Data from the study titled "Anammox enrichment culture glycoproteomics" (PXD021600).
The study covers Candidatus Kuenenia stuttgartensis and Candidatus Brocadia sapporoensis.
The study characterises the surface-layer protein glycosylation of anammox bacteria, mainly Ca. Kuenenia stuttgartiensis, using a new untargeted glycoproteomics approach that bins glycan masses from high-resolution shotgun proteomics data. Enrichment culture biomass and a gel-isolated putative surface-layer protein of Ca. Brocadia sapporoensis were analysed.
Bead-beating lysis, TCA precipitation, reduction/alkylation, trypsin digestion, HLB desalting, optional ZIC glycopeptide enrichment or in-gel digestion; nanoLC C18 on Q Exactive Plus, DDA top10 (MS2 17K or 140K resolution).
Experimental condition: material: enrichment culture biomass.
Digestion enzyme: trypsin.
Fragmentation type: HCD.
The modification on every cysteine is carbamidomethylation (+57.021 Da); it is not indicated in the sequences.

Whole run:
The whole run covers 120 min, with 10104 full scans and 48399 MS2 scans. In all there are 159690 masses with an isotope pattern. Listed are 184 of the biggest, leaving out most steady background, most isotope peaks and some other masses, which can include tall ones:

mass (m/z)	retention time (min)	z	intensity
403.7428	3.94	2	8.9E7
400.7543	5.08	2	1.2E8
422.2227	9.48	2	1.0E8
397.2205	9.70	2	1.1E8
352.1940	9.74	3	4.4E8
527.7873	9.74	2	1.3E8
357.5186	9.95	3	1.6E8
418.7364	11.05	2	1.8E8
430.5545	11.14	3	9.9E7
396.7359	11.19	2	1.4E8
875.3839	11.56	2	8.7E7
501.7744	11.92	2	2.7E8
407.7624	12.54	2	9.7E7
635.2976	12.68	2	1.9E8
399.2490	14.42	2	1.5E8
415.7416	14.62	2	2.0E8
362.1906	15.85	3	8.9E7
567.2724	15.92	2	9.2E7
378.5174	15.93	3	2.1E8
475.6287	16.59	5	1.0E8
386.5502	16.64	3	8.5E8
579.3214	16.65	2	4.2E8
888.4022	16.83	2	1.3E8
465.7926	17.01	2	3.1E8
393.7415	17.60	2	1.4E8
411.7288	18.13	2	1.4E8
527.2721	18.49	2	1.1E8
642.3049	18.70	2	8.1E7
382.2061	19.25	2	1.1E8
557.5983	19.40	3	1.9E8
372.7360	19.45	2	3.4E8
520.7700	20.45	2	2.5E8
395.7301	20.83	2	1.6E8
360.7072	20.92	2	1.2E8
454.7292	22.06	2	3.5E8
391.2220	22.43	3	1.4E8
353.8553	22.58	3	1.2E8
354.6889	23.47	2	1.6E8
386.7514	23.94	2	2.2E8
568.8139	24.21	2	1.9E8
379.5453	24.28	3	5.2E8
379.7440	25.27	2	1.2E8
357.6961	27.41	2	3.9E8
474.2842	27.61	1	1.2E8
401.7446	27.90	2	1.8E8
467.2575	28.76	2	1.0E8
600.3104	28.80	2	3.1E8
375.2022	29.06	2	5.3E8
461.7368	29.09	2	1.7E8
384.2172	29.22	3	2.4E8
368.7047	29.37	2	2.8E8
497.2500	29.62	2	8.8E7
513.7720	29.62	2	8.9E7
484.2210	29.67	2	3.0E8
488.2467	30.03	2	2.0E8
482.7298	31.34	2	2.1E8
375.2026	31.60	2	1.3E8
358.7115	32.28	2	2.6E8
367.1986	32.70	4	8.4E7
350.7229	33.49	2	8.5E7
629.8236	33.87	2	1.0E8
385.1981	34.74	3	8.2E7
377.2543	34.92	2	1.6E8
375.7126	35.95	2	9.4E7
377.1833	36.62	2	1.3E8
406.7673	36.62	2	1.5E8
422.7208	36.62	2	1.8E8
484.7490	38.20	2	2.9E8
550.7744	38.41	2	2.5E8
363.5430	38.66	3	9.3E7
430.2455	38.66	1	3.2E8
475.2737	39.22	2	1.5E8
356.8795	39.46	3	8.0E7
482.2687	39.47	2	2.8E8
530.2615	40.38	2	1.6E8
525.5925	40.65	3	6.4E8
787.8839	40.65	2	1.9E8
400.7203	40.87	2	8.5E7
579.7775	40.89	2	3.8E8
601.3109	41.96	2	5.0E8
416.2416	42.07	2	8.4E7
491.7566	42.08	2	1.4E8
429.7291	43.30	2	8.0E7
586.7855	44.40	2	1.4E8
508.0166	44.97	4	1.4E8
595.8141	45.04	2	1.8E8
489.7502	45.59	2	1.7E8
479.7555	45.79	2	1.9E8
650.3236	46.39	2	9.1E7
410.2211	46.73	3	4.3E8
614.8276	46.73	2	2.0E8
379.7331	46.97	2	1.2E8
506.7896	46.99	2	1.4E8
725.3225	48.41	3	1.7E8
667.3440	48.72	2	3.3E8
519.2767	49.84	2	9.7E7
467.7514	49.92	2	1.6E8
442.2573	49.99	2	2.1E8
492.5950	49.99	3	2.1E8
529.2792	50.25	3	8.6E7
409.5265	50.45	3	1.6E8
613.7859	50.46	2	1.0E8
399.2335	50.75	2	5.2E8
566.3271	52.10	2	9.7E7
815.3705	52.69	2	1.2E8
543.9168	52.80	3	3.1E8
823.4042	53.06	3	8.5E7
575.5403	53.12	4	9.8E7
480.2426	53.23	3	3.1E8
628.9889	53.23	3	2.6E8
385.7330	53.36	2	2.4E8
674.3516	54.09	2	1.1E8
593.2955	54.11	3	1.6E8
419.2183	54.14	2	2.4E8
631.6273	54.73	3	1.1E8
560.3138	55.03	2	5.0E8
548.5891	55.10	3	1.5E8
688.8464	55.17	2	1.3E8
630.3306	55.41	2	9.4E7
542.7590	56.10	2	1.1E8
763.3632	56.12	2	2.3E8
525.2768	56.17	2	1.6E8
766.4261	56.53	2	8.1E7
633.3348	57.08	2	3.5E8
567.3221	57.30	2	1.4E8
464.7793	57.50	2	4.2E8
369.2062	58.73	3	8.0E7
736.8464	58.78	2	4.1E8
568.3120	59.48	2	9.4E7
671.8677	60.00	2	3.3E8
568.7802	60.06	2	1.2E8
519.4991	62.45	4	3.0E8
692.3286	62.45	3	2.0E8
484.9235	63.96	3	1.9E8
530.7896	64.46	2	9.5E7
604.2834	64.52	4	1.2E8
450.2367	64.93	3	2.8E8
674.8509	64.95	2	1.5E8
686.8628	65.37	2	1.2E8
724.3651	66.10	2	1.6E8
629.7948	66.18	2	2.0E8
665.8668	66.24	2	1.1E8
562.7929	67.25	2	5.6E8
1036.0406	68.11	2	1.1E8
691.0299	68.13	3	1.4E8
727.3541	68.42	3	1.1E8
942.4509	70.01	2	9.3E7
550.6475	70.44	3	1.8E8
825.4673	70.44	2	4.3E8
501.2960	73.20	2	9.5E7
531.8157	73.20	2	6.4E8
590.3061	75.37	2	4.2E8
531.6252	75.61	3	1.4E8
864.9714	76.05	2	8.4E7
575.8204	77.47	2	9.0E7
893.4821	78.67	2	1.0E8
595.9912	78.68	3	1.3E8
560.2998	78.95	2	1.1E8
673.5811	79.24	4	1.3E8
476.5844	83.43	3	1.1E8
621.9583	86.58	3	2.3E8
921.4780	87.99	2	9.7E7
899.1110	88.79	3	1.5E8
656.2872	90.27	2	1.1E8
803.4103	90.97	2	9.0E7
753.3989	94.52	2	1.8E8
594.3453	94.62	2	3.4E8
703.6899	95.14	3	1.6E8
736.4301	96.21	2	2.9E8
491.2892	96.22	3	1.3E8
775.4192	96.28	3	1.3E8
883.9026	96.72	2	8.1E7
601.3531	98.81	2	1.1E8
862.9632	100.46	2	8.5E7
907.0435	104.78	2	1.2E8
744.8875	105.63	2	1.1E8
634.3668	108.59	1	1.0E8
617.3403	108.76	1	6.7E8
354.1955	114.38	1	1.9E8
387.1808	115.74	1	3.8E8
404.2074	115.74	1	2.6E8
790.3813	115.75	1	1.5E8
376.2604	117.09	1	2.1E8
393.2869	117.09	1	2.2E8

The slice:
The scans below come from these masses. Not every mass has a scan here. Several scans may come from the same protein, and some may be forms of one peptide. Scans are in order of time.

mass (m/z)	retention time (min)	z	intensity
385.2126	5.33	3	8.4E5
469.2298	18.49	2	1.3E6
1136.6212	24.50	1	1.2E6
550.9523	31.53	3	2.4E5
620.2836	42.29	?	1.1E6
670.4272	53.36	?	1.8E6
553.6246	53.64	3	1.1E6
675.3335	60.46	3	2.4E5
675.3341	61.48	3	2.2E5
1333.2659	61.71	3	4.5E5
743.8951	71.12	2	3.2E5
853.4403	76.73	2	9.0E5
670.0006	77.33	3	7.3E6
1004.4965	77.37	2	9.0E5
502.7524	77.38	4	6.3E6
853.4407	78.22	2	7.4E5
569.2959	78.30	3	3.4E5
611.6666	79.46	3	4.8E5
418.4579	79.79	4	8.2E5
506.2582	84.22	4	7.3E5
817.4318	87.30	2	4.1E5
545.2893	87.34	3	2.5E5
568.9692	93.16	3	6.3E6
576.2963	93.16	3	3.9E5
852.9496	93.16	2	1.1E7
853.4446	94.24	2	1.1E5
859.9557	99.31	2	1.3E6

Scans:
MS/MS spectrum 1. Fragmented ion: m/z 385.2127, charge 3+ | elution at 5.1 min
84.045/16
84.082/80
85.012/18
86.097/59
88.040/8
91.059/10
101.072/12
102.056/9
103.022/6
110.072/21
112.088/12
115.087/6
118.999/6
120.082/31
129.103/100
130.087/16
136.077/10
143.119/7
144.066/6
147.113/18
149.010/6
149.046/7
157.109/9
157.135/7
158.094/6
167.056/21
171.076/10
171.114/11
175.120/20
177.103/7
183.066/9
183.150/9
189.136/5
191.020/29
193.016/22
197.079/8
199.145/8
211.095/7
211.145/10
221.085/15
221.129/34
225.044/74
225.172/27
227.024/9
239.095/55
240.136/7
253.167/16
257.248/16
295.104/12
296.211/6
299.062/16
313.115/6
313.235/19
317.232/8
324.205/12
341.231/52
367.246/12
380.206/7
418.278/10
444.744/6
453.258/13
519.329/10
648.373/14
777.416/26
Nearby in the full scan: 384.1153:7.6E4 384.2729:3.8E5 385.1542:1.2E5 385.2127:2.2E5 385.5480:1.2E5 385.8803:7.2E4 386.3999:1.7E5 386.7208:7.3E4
Proposed peptides: {"TFKEETTK[+14.0157]R": 0.75}
Labelled peaks: 84.045 (Imm-E-H2O); 84.082 (Imm-K-NH3); 102.056 (Imm-E); 112.088 (Imm-R-NH3); 120.082 (Imm-F); 157.109 (y1-H2O); 158.094 (y1-NH3); 175.120 (y1); 221.129 (a2); 317.232 (y2); 380.206 (y6-H2O²⁺); 418.278 (y3); 444.744 (y7-NH3²⁺); 453.258 (y7²⁺); 519.329 (y4); 648.373 (y5); 777.416 (y6)

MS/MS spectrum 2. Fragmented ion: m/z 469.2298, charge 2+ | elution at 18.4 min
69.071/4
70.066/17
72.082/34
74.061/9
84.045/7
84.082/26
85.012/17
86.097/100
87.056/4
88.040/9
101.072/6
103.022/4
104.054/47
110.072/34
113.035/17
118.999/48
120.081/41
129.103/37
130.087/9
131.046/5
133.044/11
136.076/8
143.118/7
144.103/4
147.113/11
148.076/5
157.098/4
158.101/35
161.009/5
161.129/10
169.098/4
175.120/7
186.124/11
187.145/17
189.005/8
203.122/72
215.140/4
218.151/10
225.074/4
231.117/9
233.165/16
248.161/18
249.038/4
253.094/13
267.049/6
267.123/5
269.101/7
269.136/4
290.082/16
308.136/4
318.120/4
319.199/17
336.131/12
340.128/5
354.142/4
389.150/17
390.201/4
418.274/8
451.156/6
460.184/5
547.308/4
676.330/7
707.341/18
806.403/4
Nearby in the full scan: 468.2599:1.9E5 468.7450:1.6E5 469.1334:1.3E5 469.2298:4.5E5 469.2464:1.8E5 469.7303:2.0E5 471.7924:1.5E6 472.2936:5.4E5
Proposed peptides: no reliable match

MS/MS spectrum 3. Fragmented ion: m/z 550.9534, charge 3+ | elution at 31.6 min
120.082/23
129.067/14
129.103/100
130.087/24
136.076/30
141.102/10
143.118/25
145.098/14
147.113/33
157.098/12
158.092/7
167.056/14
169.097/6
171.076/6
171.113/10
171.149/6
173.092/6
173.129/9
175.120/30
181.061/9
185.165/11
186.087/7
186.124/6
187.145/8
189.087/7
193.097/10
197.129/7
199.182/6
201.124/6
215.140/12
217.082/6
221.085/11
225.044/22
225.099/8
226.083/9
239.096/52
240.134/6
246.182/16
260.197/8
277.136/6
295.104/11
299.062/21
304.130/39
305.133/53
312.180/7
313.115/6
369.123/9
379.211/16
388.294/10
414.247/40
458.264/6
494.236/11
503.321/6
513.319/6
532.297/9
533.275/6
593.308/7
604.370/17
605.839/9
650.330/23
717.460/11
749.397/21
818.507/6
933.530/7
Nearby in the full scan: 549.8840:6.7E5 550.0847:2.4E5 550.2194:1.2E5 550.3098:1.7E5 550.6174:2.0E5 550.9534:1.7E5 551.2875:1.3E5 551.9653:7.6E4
Proposed peptides: no peptide assigned

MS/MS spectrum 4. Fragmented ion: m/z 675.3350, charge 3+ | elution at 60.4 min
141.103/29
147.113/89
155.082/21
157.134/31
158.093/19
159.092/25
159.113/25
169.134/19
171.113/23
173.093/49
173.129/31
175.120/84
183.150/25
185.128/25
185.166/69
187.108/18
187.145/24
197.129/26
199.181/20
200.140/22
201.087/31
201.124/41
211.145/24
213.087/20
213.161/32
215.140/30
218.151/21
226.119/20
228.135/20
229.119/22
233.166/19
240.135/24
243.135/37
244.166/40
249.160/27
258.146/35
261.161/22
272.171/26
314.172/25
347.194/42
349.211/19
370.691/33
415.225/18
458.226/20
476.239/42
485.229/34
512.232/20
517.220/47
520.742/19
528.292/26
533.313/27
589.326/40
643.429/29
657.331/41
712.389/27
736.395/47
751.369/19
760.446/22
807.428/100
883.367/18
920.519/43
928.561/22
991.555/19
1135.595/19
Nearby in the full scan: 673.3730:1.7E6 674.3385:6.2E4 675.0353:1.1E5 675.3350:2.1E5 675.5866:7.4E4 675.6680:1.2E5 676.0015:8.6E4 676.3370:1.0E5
Proposed peptides: {"RKNEEM[+15.9949]NDAIAFLEAEK": 0.99}
Labelled peaks: 147.113 (y1); 258.146 (y2-H2O); 314.172 (internal LEA); 347.194 (y3); 458.226 (y4-H2O); 476.239 (y4); 517.220 (b8²⁺); 528.292 (b4); 589.326 (y5); 657.331 (b5); 736.395 (y6); 807.428 (y7); 920.519 (y8); 991.555 (y9)

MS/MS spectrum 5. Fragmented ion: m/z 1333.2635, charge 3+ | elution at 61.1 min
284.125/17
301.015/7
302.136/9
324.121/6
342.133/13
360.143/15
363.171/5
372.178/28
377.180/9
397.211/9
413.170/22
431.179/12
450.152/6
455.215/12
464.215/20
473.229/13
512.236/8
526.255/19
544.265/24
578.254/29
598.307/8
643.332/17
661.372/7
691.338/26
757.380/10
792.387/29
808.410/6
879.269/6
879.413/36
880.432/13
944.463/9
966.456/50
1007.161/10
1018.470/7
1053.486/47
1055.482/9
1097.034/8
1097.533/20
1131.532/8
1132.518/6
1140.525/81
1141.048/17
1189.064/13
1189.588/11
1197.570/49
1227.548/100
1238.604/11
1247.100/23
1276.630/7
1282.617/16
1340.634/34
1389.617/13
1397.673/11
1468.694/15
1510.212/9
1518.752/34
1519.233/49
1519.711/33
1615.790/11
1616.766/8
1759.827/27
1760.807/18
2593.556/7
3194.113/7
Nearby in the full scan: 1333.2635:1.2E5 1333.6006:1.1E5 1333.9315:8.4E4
Proposed peptides: no peptide assigned

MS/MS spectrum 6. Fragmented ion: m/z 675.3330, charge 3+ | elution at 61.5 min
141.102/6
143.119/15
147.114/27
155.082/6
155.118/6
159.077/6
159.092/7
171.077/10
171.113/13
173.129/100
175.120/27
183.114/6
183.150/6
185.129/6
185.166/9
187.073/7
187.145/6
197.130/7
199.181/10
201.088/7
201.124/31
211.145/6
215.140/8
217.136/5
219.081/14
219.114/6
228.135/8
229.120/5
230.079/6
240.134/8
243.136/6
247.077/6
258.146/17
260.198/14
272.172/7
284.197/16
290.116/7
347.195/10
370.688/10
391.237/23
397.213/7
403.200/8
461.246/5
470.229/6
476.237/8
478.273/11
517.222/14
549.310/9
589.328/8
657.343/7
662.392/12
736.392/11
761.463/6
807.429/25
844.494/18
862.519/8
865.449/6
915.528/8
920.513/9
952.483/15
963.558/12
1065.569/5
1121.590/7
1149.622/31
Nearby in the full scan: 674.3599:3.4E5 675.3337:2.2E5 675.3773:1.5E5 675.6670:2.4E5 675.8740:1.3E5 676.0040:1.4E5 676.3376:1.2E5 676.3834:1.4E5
Same precursor as scan 4. Recurring here: that scan's b8²⁺, y1, y3, y4, y5, y6, y7 and y8.
Proposed peptides: {"RKNEEM[+15.9949]NDAIAFLEAEK": 0.99}
Labelled peaks: 147.114 (y1); 258.146 (y2-H2O); 347.195 (y3); 476.237 (y4); 517.222 (b8²⁺); 589.328 (y5); 736.392 (y6); 807.429 (y7); 920.513 (y8)

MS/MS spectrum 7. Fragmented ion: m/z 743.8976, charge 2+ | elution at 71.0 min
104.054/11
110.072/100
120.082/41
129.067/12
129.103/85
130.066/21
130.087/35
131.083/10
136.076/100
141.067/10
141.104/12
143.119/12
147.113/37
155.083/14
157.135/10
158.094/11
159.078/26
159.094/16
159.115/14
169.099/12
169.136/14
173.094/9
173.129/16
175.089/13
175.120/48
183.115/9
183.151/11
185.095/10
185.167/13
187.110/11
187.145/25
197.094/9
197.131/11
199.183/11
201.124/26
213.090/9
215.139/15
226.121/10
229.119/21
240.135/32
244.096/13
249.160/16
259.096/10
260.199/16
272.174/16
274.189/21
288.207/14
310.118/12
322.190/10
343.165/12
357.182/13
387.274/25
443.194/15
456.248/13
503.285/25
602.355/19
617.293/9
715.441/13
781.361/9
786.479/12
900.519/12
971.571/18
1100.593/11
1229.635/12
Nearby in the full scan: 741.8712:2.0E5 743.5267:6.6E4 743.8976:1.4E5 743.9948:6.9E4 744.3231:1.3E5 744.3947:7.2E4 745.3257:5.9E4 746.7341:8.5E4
Proposed peptides: {"ASVEEANALVNEIK": 0.99}
Labelled peaks: 129.103 (y1-H2O); 130.087 (y1-NH3); 131.083 (a2); 141.067 (b2-H2O); 147.113 (y1); 159.078 (b2); 240.135 (b3-H2O); 260.199 (y2); 343.165 (internal VNE); 357.182 (internal NEI); 456.248 (internal LVNE); 503.285 (y4); 602.355 (y5); 715.441 (y6); 786.479 (y7); 900.519 (y8); 971.571 (y9); 1100.593 (y10); 1229.635 (y11)

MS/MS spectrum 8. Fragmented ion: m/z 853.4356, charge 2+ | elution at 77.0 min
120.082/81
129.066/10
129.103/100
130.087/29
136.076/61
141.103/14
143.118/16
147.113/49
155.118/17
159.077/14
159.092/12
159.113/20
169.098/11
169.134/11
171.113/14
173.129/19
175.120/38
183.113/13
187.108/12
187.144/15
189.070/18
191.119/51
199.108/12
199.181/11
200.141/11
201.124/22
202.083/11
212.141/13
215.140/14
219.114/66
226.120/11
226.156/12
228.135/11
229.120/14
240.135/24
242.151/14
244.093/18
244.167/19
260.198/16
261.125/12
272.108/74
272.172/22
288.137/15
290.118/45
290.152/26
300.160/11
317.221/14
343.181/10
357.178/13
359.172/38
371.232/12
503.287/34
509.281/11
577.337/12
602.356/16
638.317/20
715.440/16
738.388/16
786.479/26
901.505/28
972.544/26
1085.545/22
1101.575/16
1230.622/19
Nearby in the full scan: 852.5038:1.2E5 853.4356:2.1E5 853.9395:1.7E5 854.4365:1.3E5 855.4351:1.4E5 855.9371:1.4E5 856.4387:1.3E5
Compared with scan 7, this peptide measures about 219.08 Da heavier. Shared peaks include scan 7's y1, y2, y4, y5, y6 and y7.
Proposed peptides: {"AFASVEEAN[+0.9840]ALVNEIK": 0.99}
Labelled peaks: 120.082 (Imm-F); 129.103 (y1-H2O); 130.087 (y1-NH3); 147.113 (y1); 191.119 (a2); 219.114 (b2); 260.198 (y2); 290.152 (b3); 300.160 (internal N[+0.9840]AL); 357.178 (internal NEI); 359.172 (b4-H2O); 371.232 (y3-H2O); 503.287 (y4); 602.356 (y5); 715.440 (y6); 786.479 (y7); 901.505 (y8); 972.544 (y9); 1101.575 (y10); 1230.622 (y11)

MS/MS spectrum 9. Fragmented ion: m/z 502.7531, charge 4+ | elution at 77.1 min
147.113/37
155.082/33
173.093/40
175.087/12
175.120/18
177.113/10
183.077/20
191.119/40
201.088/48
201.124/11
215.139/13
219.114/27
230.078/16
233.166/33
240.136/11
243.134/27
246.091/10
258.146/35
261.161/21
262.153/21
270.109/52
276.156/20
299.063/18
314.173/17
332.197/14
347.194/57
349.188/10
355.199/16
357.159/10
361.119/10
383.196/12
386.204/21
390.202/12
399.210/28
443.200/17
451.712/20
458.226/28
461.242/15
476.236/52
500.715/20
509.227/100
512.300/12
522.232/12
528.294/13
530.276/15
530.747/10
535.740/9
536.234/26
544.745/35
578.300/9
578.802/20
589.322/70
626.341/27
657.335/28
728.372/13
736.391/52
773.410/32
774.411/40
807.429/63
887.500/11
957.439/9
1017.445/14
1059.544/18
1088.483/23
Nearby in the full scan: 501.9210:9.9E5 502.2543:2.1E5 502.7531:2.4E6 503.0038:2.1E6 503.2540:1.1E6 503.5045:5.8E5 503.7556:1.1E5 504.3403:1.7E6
Against scan 6, the neutral mass is about 15.99 Da lighter. The peaks in common include that scan's y1, y3, y4, y5, y6 and y7. Moved by the same mass, divided by the ion's charge: that scan's b8²⁺ to 509.227.
Proposed peptides: {"RKNEEMNDAIAFLEAEK": 0.99}
Labelled peaks: 147.113 (y1); 173.093 (internal EA-CO); 183.077 (internal EA-H2O); 191.119 (internal AF-CO); 201.088 (internal EA); 215.139 (internal LE-CO); 219.114 (internal AF); 230.078 (internal ND); 233.166 (internal FL-CO); 243.134 (internal LE); 246.091 (internal MN); 258.146 (y2-H2O); 261.161 (internal FL); 276.156 (y2); 314.173 (internal LEA); 332.197 (internal IAF); 347.194 (y3); 361.119 (internal MND); 390.202 (internal FLE); 443.200 (b7-NH3²⁺); 451.712 (b7²⁺); 458.226 (y4-H2O); 461.242 (internal AFLE); 476.236 (y4); 500.715 (b8-NH3²⁺); 509.227 (b8²⁺); 528.294 (b4); 535.740 (b9-H2O²⁺); 536.234 (b9-NH3²⁺); 544.745 (b9²⁺); 589.322 (y5); 657.335 (b5); 736.391 (y6); 807.429 (y7); 1017.445 (b8); 1088.483 (b9)

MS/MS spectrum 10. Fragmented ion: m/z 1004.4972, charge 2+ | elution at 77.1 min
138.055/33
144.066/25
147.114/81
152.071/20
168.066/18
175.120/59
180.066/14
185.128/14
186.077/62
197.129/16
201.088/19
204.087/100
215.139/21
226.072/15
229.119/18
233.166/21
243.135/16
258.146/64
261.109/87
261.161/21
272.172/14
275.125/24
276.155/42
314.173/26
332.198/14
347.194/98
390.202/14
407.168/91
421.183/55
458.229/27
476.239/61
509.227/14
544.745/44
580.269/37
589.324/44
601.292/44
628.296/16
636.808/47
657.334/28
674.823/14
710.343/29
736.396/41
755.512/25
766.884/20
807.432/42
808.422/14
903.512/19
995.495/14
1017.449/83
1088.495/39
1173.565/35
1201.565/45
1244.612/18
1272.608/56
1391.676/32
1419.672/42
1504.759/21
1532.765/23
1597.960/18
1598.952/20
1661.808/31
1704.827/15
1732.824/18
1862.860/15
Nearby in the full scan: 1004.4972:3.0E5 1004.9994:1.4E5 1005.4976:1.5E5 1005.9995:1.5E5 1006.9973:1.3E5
The same neutral mass as scan 9, at another charge and at about the same time. Recurring here: that scan's b9²⁺, y1, y2, y3, y4, y5, y6 and y7.
Proposed peptides: {"RKNEEMNDAIAFLEAEK": 0.99}
Labelled peaks: 147.114 (y1); 185.128 (internal AI); 201.088 (internal EA); 215.139 (internal LE-CO); 233.166 (internal FL-CO); 243.135 (internal LE); 258.146 (y2-H2O); 261.161 (internal FL); 276.155 (y2); 314.173 (internal LEA); 332.198 (internal IAF); 347.194 (y3); 390.202 (internal FLE); 458.229 (y4-H2O); 476.239 (y4); 509.227 (b8²⁺); 544.745 (b9²⁺); 589.324 (y5); 601.292 (b10²⁺); 628.296 (b11-NH3²⁺); 636.808 (b11²⁺); 657.334 (b5); 710.343 (b12²⁺); 736.396 (y6); 766.884 (b13²⁺); 807.432 (y7); 995.495 (precursor-H2O²⁺); 1017.449 (b8); 1088.495 (b9); 1201.565 (b10); 1244.612 (a11); 1272.608 (b11); 1391.676 (a12); 1419.672 (b12); 1504.759 (a13); 1532.765 (b13); 1661.808 (b14); 1732.824 (b15)

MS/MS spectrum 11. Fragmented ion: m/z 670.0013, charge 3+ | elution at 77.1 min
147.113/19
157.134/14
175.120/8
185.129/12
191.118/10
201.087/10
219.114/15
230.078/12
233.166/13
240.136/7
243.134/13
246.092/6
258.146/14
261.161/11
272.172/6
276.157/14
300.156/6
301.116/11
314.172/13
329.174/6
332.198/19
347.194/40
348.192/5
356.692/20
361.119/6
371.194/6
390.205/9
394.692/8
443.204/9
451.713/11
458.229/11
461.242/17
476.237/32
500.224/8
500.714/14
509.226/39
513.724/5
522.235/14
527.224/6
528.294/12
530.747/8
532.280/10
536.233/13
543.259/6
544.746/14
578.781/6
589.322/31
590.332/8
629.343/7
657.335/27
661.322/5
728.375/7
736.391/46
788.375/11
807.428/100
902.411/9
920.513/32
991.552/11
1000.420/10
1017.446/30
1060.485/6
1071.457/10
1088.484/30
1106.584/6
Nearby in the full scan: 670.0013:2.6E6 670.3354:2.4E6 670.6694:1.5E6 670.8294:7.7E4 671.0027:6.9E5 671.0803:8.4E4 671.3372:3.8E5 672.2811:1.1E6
The same neutral mass as scan 9, in a different charge state and at about the same time. The peaks in common include that scan's b9²⁺, y1, y2, y3, y4, y5, y6 and y7.
Proposed peptides: {"RKNEEMNDAIAFLEAEK": 0.99}
Labelled peaks: 147.113 (y1); 157.134 (internal AI-CO); 185.129 (internal AI); 191.118 (internal AF-CO); 201.087 (internal EA); 219.114 (internal AF); 230.078 (internal ND); 233.166 (internal FL-CO); 243.134 (internal LE); 246.092 (internal MN); 258.146 (y2-H2O); 261.161 (internal FL); 276.157 (y2); 300.156 (internal DAI); 301.116 (internal NDA); 314.172 (internal LEA); 329.174 (b5²⁺); 332.198 (internal IAF); 347.194 (y3); 361.119 (internal MND); 371.194 (internal DAIA); 390.205 (internal FLE); 394.692 (b6²⁺); 443.204 (b7-NH3²⁺); 451.713 (b7²⁺); 458.229 (y4-H2O); 461.242 (internal AFLE); 476.237 (y4); 500.224 (b8-H2O²⁺); 500.714 (b8-NH3²⁺); 509.226 (b8²⁺); 528.294 (b4); 536.233 (b9-NH3²⁺); 544.746 (b9²⁺); 589.322 (y5); 629.343 (a5); 657.335 (b5); 736.391 (y6); 788.375 (b6); 807.428 (y7); 902.411 (b7); 920.513 (y8); 991.552 (y9); 1000.420 (b8-NH3); 1017.446 (b8); 1060.485 (a9); 1071.457 (b9-NH3); 1088.484 (b9); 1106.584 (y10)

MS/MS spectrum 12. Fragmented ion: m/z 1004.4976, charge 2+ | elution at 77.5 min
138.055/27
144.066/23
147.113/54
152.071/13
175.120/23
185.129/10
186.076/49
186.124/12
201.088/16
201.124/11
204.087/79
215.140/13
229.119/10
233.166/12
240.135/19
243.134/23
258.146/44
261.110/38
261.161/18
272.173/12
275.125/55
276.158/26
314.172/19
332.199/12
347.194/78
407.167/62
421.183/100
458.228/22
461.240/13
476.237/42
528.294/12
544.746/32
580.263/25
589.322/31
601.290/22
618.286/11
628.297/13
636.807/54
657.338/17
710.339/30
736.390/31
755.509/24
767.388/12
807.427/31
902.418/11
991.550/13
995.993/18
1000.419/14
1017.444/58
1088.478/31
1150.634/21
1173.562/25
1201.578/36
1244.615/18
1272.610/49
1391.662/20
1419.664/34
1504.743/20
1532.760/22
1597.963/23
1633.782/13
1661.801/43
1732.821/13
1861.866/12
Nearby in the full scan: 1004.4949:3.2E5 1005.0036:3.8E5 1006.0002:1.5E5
The same precursor as scan 10 and at about the same time. The peaks in common include scan 10's b15, y1, y2, y3, y4, y5, y6 and y7.
Proposed peptides: {"RKNEEMNDAIAFLEAEK": 0.99}
Labelled peaks: 147.113 (y1); 185.129 (internal AI); 201.088 (internal EA); 215.140 (internal LE-CO); 233.166 (internal FL-CO); 243.134 (internal LE); 258.146 (y2-H2O); 261.161 (internal FL); 276.158 (y2); 314.172 (internal LEA); 332.199 (internal IAF); 347.194 (y3); 458.228 (y4-H2O); 461.240 (internal AFLE); 476.237 (y4); 528.294 (b4); 544.746 (b9²⁺); 589.322 (y5); 601.290 (b10²⁺); 628.297 (b11-NH3²⁺); 636.807 (b11²⁺); 657.338 (b5); 710.339 (b12²⁺); 736.390 (y6); 807.427 (y7); 902.418 (b7); 991.550 (y9); 995.993 (precursor-NH3²⁺); 1000.419 (b8-NH3); 1017.444 (b8); 1088.478 (b9); 1201.578 (b10); 1244.615 (a11); 1272.610 (b11); 1419.664 (b12); 1532.760 (b13); 1661.801 (b14); 1732.821 (b15); 1861.866 (b16)

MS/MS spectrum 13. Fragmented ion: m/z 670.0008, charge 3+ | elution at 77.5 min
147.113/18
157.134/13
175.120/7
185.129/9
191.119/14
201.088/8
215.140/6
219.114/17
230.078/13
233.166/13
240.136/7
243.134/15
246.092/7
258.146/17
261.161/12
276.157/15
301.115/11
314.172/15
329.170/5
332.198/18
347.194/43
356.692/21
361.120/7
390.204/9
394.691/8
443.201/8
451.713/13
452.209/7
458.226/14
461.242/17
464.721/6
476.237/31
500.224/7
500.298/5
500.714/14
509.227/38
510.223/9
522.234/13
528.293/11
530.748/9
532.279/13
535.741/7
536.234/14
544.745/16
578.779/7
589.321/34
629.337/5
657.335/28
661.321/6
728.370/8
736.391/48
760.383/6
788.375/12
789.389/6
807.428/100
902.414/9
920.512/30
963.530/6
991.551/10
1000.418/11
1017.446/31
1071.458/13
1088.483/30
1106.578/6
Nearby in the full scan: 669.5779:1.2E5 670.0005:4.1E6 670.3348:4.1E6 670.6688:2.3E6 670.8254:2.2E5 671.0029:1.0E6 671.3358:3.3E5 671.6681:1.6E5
Same neutral mass as scan 12, at another charge and at about the same time. Shared peaks include scan 12's y1, y2, y3, y4, y5, y6, y7 and y9.
Proposed peptides: {"RKNEEMNDAIAFLEAEK": 0.99}
Labelled peaks: 147.113 (y1); 157.134 (internal AI-CO); 185.129 (internal AI); 191.119 (internal AF-CO); 201.088 (internal EA); 215.140 (internal LE-CO); 219.114 (internal AF); 230.078 (internal ND); 233.166 (internal FL-CO); 243.134 (internal LE); 246.092 (internal MN); 258.146 (y2-H2O); 261.161 (internal FL); 276.157 (y2); 301.115 (internal NDA); 314.172 (internal LEA); 329.170 (b5²⁺); 332.198 (internal IAF); 347.194 (y3); 361.120 (internal MND); 390.204 (internal FLE); 394.691 (b6²⁺); 443.201 (b7-NH3²⁺); 451.713 (b7²⁺); 458.226 (y4-H2O); 461.242 (internal AFLE); 476.237 (y4); 500.224 (b8-H2O²⁺); 500.298 (a4); 500.714 (b8-NH3²⁺); 509.227 (b8²⁺); 528.293 (b4); 535.741 (b9-H2O²⁺); 536.234 (b9-NH3²⁺); 544.745 (b9²⁺); 589.321 (y5); 629.337 (a5); 657.335 (b5); 736.391 (y6); 760.383 (a6); 788.375 (b6); 807.428 (y7); 902.414 (b7); 920.512 (y8); 991.551 (y9); 1000.418 (b8-NH3); 1017.446 (b8); 1071.458 (b9-NH3); 1088.483 (b9); 1106.578 (y10)

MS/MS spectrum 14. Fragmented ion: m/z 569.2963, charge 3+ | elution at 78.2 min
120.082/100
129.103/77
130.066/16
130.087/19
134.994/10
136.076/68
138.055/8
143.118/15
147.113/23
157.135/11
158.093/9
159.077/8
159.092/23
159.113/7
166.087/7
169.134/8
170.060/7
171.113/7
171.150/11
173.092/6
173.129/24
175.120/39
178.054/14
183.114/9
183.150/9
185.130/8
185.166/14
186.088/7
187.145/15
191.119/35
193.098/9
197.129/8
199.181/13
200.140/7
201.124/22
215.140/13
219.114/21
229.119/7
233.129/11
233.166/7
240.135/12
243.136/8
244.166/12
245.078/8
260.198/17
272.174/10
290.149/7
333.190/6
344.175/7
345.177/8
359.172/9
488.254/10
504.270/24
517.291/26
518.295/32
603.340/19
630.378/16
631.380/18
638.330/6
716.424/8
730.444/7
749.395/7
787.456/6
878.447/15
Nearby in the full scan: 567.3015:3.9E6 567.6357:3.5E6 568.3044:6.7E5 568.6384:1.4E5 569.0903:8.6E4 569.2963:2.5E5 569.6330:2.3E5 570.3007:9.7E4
Same neutral mass as scan 8, at another charge. A modification may sit on another residue here, which would move the fragments between the two sites. Recurring here: scan 8's b2, b3, y1 and y2.
Proposed peptides: {"AFASVEEANALVN[+0.9840]EIK": 0.95}
Labelled peaks: 120.082 (Imm-F); 129.103 (y1-H2O); 130.087 (y1-NH3); 147.113 (y1); 191.119 (a2); 219.114 (b2); 260.198 (y2); 290.149 (b3); 359.172 (b4-H2O); 504.270 (y4); 603.340 (y5); 716.424 (y6); 787.456 (y7)

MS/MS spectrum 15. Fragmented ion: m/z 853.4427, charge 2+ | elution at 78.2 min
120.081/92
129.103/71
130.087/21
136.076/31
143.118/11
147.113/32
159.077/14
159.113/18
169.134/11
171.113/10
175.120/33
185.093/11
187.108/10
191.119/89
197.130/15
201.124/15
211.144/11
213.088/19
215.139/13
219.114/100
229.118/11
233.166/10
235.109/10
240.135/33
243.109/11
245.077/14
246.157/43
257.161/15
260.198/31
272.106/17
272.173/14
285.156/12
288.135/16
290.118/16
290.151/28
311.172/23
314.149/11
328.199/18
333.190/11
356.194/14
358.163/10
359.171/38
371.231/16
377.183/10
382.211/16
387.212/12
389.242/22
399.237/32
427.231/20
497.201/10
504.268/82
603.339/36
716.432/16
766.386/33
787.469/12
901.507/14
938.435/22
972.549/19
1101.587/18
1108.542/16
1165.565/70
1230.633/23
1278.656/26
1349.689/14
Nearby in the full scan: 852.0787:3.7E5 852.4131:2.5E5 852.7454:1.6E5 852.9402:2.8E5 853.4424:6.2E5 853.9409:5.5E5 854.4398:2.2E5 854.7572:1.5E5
The same neutral mass as scan 14, at another charge and at about the same time. Recurring here: scan 14's b2, b3, y1, y2, y4, y5, y6 and y7.
Proposed peptides: {"AFASVEEANALVN[+0.9840]EIK": 0.99}
Labelled peaks: 120.081 (Imm-F); 129.103 (y1-H2O); 130.087 (y1-NH3); 147.113 (y1); 159.077 (internal AS); 159.113 (internal SV-CO); 187.108 (internal SV); 191.119 (a2); 201.124 (internal VE-CO); 219.114 (b2); 229.118 (internal VE); 245.077 (internal N[+0.9840]E); 260.198 (y2); 290.151 (b3); 358.163 (internal VEE); 359.171 (b4-H2O); 371.231 (y3-H2O); 377.183 (b4); 389.242 (y3); 504.268 (y4); 603.339 (y5); 716.432 (y6); 787.469 (y7); 901.507 (y8); 972.549 (y9); 1101.587 (y10); 1230.633 (y11)

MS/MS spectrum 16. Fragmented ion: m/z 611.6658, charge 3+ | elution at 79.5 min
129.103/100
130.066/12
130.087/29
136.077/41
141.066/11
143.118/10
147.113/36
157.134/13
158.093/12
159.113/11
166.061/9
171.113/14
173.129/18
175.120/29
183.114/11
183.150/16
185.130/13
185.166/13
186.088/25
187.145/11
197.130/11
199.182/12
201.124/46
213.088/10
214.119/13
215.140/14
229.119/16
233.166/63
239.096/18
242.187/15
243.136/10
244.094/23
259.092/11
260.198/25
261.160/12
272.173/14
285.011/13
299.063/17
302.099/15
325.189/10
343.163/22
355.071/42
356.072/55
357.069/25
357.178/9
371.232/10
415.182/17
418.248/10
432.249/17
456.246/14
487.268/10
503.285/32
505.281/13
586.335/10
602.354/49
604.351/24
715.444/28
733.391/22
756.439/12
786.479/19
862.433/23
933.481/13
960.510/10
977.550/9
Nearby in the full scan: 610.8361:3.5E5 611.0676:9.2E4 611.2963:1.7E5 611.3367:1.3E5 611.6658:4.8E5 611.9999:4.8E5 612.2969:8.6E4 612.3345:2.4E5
Against scan 7, this peptide measures about 346.19 Da heavier. Recurring here: scan 7's y1, y2, y4, y5, y6 and y7. Shifted by that mass: scan 7's b2 to 505.281 (b5 here).
Proposed peptides: {"KAFASVEEANALVNEIK": 0.99}
Labelled peaks: 129.103 (y1-H2O); 130.087 (y1-NH3); 147.113 (y1); 183.114 (b2-NH3); 242.187 (y2-H2O); 260.198 (y2); 343.163 (internal VNE); 357.178 (internal NEI); 371.232 (y3-H2O); 418.248 (b4); 456.246 (internal LVNE); 487.268 (b5-H2O); 503.285 (y4); 505.281 (b5); 586.335 (b6-H2O); 602.354 (y5); 604.351 (b6); 715.444 (y6); 733.391 (b7); 786.479 (y7); 862.433 (b8); 933.481 (b9)

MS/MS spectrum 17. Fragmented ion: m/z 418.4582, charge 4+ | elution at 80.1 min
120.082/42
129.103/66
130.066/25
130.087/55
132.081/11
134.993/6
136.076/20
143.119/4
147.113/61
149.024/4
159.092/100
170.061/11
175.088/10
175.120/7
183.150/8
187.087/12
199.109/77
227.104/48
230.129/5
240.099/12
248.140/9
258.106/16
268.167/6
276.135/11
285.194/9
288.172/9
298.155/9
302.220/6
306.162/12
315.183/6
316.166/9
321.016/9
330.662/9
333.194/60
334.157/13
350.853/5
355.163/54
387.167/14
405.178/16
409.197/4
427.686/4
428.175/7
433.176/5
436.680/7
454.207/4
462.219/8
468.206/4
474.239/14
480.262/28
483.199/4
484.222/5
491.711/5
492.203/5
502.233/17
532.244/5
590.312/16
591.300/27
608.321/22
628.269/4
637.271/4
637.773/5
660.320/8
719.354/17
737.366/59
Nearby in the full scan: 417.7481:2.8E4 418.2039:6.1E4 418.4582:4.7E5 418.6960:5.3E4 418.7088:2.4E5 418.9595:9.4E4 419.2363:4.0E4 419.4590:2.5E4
Proposed peptides: unidentified

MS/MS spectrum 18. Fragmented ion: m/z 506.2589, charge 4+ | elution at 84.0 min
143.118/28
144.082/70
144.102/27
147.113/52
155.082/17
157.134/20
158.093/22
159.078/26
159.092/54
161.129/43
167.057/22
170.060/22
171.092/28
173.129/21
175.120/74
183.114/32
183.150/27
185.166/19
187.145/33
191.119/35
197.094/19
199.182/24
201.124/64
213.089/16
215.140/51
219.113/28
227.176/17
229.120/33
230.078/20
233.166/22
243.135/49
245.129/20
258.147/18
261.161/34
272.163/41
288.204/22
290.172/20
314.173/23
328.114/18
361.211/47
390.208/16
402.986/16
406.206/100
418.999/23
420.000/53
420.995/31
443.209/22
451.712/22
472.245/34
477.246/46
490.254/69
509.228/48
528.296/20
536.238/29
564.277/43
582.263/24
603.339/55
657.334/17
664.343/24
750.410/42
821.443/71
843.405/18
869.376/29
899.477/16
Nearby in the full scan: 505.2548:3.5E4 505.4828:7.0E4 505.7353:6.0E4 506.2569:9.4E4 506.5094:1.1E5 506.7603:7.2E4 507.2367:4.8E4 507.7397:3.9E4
Against scan 9, this peptide measures about 14.02 Da heavier. Shared peaks include scan 9's b4, b5, b7²⁺, b8²⁺ and y1. Moved by the same mass: scan 9's y2 to 290.172, y3 to 361.211, y4 to 490.254, y5 to 603.339, y6 to 750.410.
Proposed peptides: {"RKNEEMNDAIAFLEAE[+14.0157]K": 0.70, "RKNEEMNDAIAFLEAEK[+14.0157]": 0.20}
Positional isomers that this scan does not fully resolve.
Labelled peaks for the leading candidate: 147.113 (y1); 191.119 (b3-H2O²⁺); 272.163 (y2-H2O); 290.172 (y2); 314.173 (internal LEA); 361.211 (y3); 390.208 (internal FLE); 451.712 (b7²⁺); 472.245 (y4-H2O); 490.254 (y4); 509.228 (b8²⁺); 528.296 (b4); 536.238 (b9-NH3²⁺); 603.339 (y5); 657.334 (b5); 750.410 (y6); 821.443 (y7)

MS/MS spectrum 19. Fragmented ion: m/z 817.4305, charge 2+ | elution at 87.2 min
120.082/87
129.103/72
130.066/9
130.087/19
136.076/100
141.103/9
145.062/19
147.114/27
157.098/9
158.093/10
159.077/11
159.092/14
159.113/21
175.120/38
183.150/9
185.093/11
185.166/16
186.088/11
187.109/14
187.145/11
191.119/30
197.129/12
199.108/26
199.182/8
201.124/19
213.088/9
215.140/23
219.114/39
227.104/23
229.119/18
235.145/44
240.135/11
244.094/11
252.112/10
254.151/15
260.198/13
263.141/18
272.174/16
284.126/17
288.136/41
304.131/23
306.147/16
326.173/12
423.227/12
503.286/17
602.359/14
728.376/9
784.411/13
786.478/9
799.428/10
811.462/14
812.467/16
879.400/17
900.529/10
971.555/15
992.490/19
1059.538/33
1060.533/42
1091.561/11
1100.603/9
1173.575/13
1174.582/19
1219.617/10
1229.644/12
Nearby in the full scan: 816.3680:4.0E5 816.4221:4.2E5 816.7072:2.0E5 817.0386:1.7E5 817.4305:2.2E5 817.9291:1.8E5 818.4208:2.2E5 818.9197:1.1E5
Against scan 7, this peptide measures about 147.07 Da heavier. Recurring here: scan 7's y2, y4, y5, y7, y8, y9, y10 and y11. Moved by the same mass: that scan's b2 to 306.147 (b3 here).
Proposed peptides: {"FASVEEANALVNEIK": 0.99}
Labelled peaks: 120.082 (Imm-F); 129.103 (y1-H2O); 130.087 (y1-NH3); 147.114 (y1); 191.119 (a2); 219.114 (b2); 260.198 (y2); 288.136 (b3-H2O); 306.147 (b3); 503.286 (y4); 602.359 (y5); 786.478 (y7); 900.529 (y8); 971.555 (y9); 1100.603 (y10); 1229.644 (y11)

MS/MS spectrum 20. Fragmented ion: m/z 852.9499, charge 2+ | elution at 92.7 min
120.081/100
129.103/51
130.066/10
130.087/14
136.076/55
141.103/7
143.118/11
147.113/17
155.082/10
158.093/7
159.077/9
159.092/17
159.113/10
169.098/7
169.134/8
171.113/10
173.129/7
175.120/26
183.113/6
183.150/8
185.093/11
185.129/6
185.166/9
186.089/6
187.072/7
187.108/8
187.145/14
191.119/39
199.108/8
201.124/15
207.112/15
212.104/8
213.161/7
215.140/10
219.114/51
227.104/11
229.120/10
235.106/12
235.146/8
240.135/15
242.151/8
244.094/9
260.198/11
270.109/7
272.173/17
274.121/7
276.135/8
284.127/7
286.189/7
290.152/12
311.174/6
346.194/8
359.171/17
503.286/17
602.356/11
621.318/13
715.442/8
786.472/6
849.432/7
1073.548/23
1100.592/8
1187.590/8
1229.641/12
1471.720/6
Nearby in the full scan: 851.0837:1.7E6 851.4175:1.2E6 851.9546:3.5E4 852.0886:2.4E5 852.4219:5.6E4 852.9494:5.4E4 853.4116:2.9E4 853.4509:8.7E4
Against scan 8, the neutral mass is about 0.97 Da lighter. The peaks in common include scan 8's b2, b3, y1, y2, y4, y5, y6 and y7. Moved by the same mass: scan 8's y10 to 1100.592, y11 to 1229.641.
Proposed peptides: {"AFASVEEANALVNEIK": 0.99}
Labelled peaks: 120.081 (Imm-F); 129.103 (y1-H2O); 130.087 (y1-NH3); 147.113 (y1); 191.119 (a2); 219.114 (b2); 260.198 (y2); 290.152 (b3); 359.171 (b4-H2O); 503.286 (y4); 602.356 (y5); 715.442 (y6); 786.472 (y7); 1100.592 (y10); 1229.641 (y11)

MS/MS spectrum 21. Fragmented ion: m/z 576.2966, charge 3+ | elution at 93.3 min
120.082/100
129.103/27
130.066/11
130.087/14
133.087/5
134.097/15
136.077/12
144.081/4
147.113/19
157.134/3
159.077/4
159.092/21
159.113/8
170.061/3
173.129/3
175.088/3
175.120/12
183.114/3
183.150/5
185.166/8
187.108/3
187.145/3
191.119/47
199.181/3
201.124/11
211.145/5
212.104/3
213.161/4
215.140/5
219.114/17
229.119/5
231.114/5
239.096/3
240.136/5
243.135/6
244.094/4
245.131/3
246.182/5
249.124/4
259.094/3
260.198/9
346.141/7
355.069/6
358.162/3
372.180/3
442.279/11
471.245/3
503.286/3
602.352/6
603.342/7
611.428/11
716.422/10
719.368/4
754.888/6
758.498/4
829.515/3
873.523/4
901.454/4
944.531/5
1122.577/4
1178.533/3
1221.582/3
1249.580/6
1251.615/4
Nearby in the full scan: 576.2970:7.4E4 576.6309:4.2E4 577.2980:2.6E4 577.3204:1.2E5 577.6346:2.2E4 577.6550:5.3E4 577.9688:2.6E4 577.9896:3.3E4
Relative to scan 20, the neutral mass is about 21.98 Da heavier. Recurring here: scan 20's b2, y1, y2, y4 and y5. Moved by the same mass: that scan's y10 to 1122.577, y11 to 1251.615.
Proposed peptides: {"AFASVEEANALVNEIK and a sodium ion in place of a proton (+21.982 Da), position not fixed by the fragments": 0.90}
Labelled peaks: 120.082 (Imm-F); 129.103 (y1-H2O); 130.087 (y1-NH3); 147.113 (y1); 159.077 (internal AS); 159.113 (internal SV-CO); 185.166 (internal LV-CO); 187.108 (internal SV); 191.119 (a2); 201.124 (internal VE-CO); 213.161 (internal LV); 215.140 (internal EI-CO); 219.114 (b2); 229.119 (internal VE); 243.135 (internal EI); 244.094 (internal NE); 260.198 (y2); 503.286 (y4); 602.352 (y5); 719.368 (y13²⁺); 754.888 (y14²⁺); 1122.577 (y10); 1251.615 (y11)

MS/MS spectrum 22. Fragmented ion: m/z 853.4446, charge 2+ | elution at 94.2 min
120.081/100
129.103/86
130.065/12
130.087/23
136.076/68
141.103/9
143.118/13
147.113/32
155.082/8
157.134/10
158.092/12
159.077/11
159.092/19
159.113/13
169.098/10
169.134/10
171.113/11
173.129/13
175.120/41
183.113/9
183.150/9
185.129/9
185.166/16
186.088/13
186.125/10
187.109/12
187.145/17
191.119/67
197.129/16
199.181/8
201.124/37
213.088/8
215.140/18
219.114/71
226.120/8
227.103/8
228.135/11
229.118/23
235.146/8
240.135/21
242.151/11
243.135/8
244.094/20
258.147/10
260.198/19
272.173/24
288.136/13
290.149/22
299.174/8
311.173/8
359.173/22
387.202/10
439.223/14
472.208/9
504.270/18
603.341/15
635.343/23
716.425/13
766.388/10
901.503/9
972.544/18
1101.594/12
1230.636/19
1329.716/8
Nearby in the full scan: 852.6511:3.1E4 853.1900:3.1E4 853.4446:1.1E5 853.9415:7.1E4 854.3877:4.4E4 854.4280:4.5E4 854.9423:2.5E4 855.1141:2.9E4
Same precursor as scan 15, but 16 min later. Shared peaks include that scan's y2, y4, y5, y6, y8, y9, y10 and y11.
Proposed peptides: {"AFASVEEANALVN[+0.9840]EIK": 0.95}
Labelled peaks: 120.081 (Imm-F); 129.103 (y1-H2O); 130.087 (y1-NH3); 147.113 (y1); 191.119 (a2); 219.114 (b2); 240.135 (internal ASV-H2O); 258.147 (internal ASV); 260.198 (y2); 290.149 (b3); 299.174 (internal NAL); 359.173 (b4-H2O); 504.270 (y4); 603.341 (y5); 716.425 (y6); 901.503 (y8); 972.544 (y9); 1101.594 (y10); 1230.636 (y11); 1329.716 (y12)

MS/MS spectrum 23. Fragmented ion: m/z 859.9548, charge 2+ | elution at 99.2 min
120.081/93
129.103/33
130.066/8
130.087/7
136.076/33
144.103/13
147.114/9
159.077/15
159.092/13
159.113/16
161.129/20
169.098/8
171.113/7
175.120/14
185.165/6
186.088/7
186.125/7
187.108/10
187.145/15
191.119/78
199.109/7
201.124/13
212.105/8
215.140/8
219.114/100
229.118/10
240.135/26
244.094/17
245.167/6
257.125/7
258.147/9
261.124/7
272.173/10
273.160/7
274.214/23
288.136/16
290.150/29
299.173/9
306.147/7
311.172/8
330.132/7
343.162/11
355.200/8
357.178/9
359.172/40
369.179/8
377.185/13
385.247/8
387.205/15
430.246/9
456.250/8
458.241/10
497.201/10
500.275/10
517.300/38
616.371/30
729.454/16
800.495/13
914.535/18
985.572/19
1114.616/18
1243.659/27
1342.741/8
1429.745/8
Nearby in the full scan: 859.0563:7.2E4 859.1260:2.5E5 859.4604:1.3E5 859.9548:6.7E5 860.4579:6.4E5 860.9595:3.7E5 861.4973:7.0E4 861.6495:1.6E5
Proposed peptides: {"AFASVEEANALVNE[+14.0157]IK": 0.45, "AFASVEEANALVNEIK[+14.0157]": 0.10}
Positional isomers that this scan does not fully resolve.
Labelled peaks for the leading candidate: 120.081 (Imm-F); 129.103 (y1-H2O); 130.087 (y1-NH3); 147.114 (y1); 159.077 (internal AS); 159.113 (internal SV-CO); 169.098 (internal SV-H2O); 186.088 (internal AN); 187.108 (internal SV); 191.119 (a2); 201.124 (internal VE-CO); 219.114 (b2); 229.118 (internal VE); 240.135 (internal ASV-H2O); 257.125 (internal ANA); 258.147 (internal ASV); 288.136 (internal FAS-H2O); 290.150 (b3); 299.173 (internal NAL); 306.147 (internal FAS); 330.132 (internal EEA); 357.178 (internal VNE[+14.0157]); 359.172 (b4-H2O); 377.185 (b4); 385.247 (y3-H2O); 458.241 (b5-H2O); 500.275 (y4-NH3); 517.300 (y4); 616.371 (y5); 729.454 (y6); 800.495 (y7); 914.535 (y8); 985.572 (y9); 1114.616 (y10); 1243.659 (y11)

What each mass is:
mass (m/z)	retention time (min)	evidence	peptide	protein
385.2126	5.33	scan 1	TFKEETTK[+14.0157]R (uncertain)	Uncharacterized protein (Q1Q1C8), if the peptide is right
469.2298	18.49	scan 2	no label	-
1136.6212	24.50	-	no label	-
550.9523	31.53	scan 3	no label	-
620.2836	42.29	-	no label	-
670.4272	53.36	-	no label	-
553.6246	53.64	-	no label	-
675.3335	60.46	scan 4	RKNEEM[+15.9949]NDAIAFLEAEK	Uncharacterized protein (Q1Q1C8)
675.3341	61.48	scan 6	RKNEEM[+15.9949]NDAIAFLEAEK	Uncharacterized protein (Q1Q1C8)
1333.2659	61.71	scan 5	no label	-
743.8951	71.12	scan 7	ASVEEANALVNEIK	Uncharacterized protein (Q1Q1C8)
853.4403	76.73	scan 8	AFASVEEAN[+0.9840]ALVNEIK	Uncharacterized protein (Q1Q1C8)
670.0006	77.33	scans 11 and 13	RKNEEMNDAIAFLEAEK	Uncharacterized protein (Q1Q1C8)
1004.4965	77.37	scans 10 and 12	RKNEEMNDAIAFLEAEK	Uncharacterized protein (Q1Q1C8)
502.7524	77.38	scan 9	RKNEEMNDAIAFLEAEK	Uncharacterized protein (Q1Q1C8)
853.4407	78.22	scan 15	AFASVEEANALVN[+0.9840]EIK	Uncharacterized protein (Q1Q1C8)
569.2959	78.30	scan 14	AFASVEEANALVN[+0.9840]EIK	Uncharacterized protein (Q1Q1C8)
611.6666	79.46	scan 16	KAFASVEEANALVNEIK	Uncharacterized protein (Q1Q1C8)
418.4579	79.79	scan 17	no label	-
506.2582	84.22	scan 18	RKNEEMNDAIAFLEAE[+14.0157]K (site uncertain)	Uncharacterized protein (Q1Q1C8)
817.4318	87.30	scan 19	FASVEEANALVNEIK	Uncharacterized protein (Q1Q1C8)
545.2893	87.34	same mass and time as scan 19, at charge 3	FASVEEANALVNEIK	Uncharacterized protein (Q1Q1C8)
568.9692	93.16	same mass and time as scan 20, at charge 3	AFASVEEANALVNEIK	Uncharacterized protein (Q1Q1C8)
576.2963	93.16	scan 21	AFASVEEANALVNEIK and a sodium ion in place of a proton (+21.982 Da), position not fixed by the fragments	Uncharacterized protein (Q1Q1C8)
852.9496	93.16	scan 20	AFASVEEANALVNEIK	Uncharacterized protein (Q1Q1C8)
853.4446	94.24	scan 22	AFASVEEANALVN[+0.9840]EIK	Uncharacterized protein (Q1Q1C8)
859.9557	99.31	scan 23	AFASVEEANALVNE[+14.0157]IK (only a guess)	Uncharacterized protein (Q1Q1C8), if the peptide is right

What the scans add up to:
- Scans 4, 6, 7, 8, 9, 10, 11, 12, 13, 14, 15, 16, 18, 19, 20, 21 and 22: 5 peptides of Uncharacterized protein (KsCSTR_14590, Q1Q1C8, Kuenenia stuttgartiensis). These scans cover residues 61-77 and 99-115 of its 143 residues. Scans 1 and 23 may belong here too.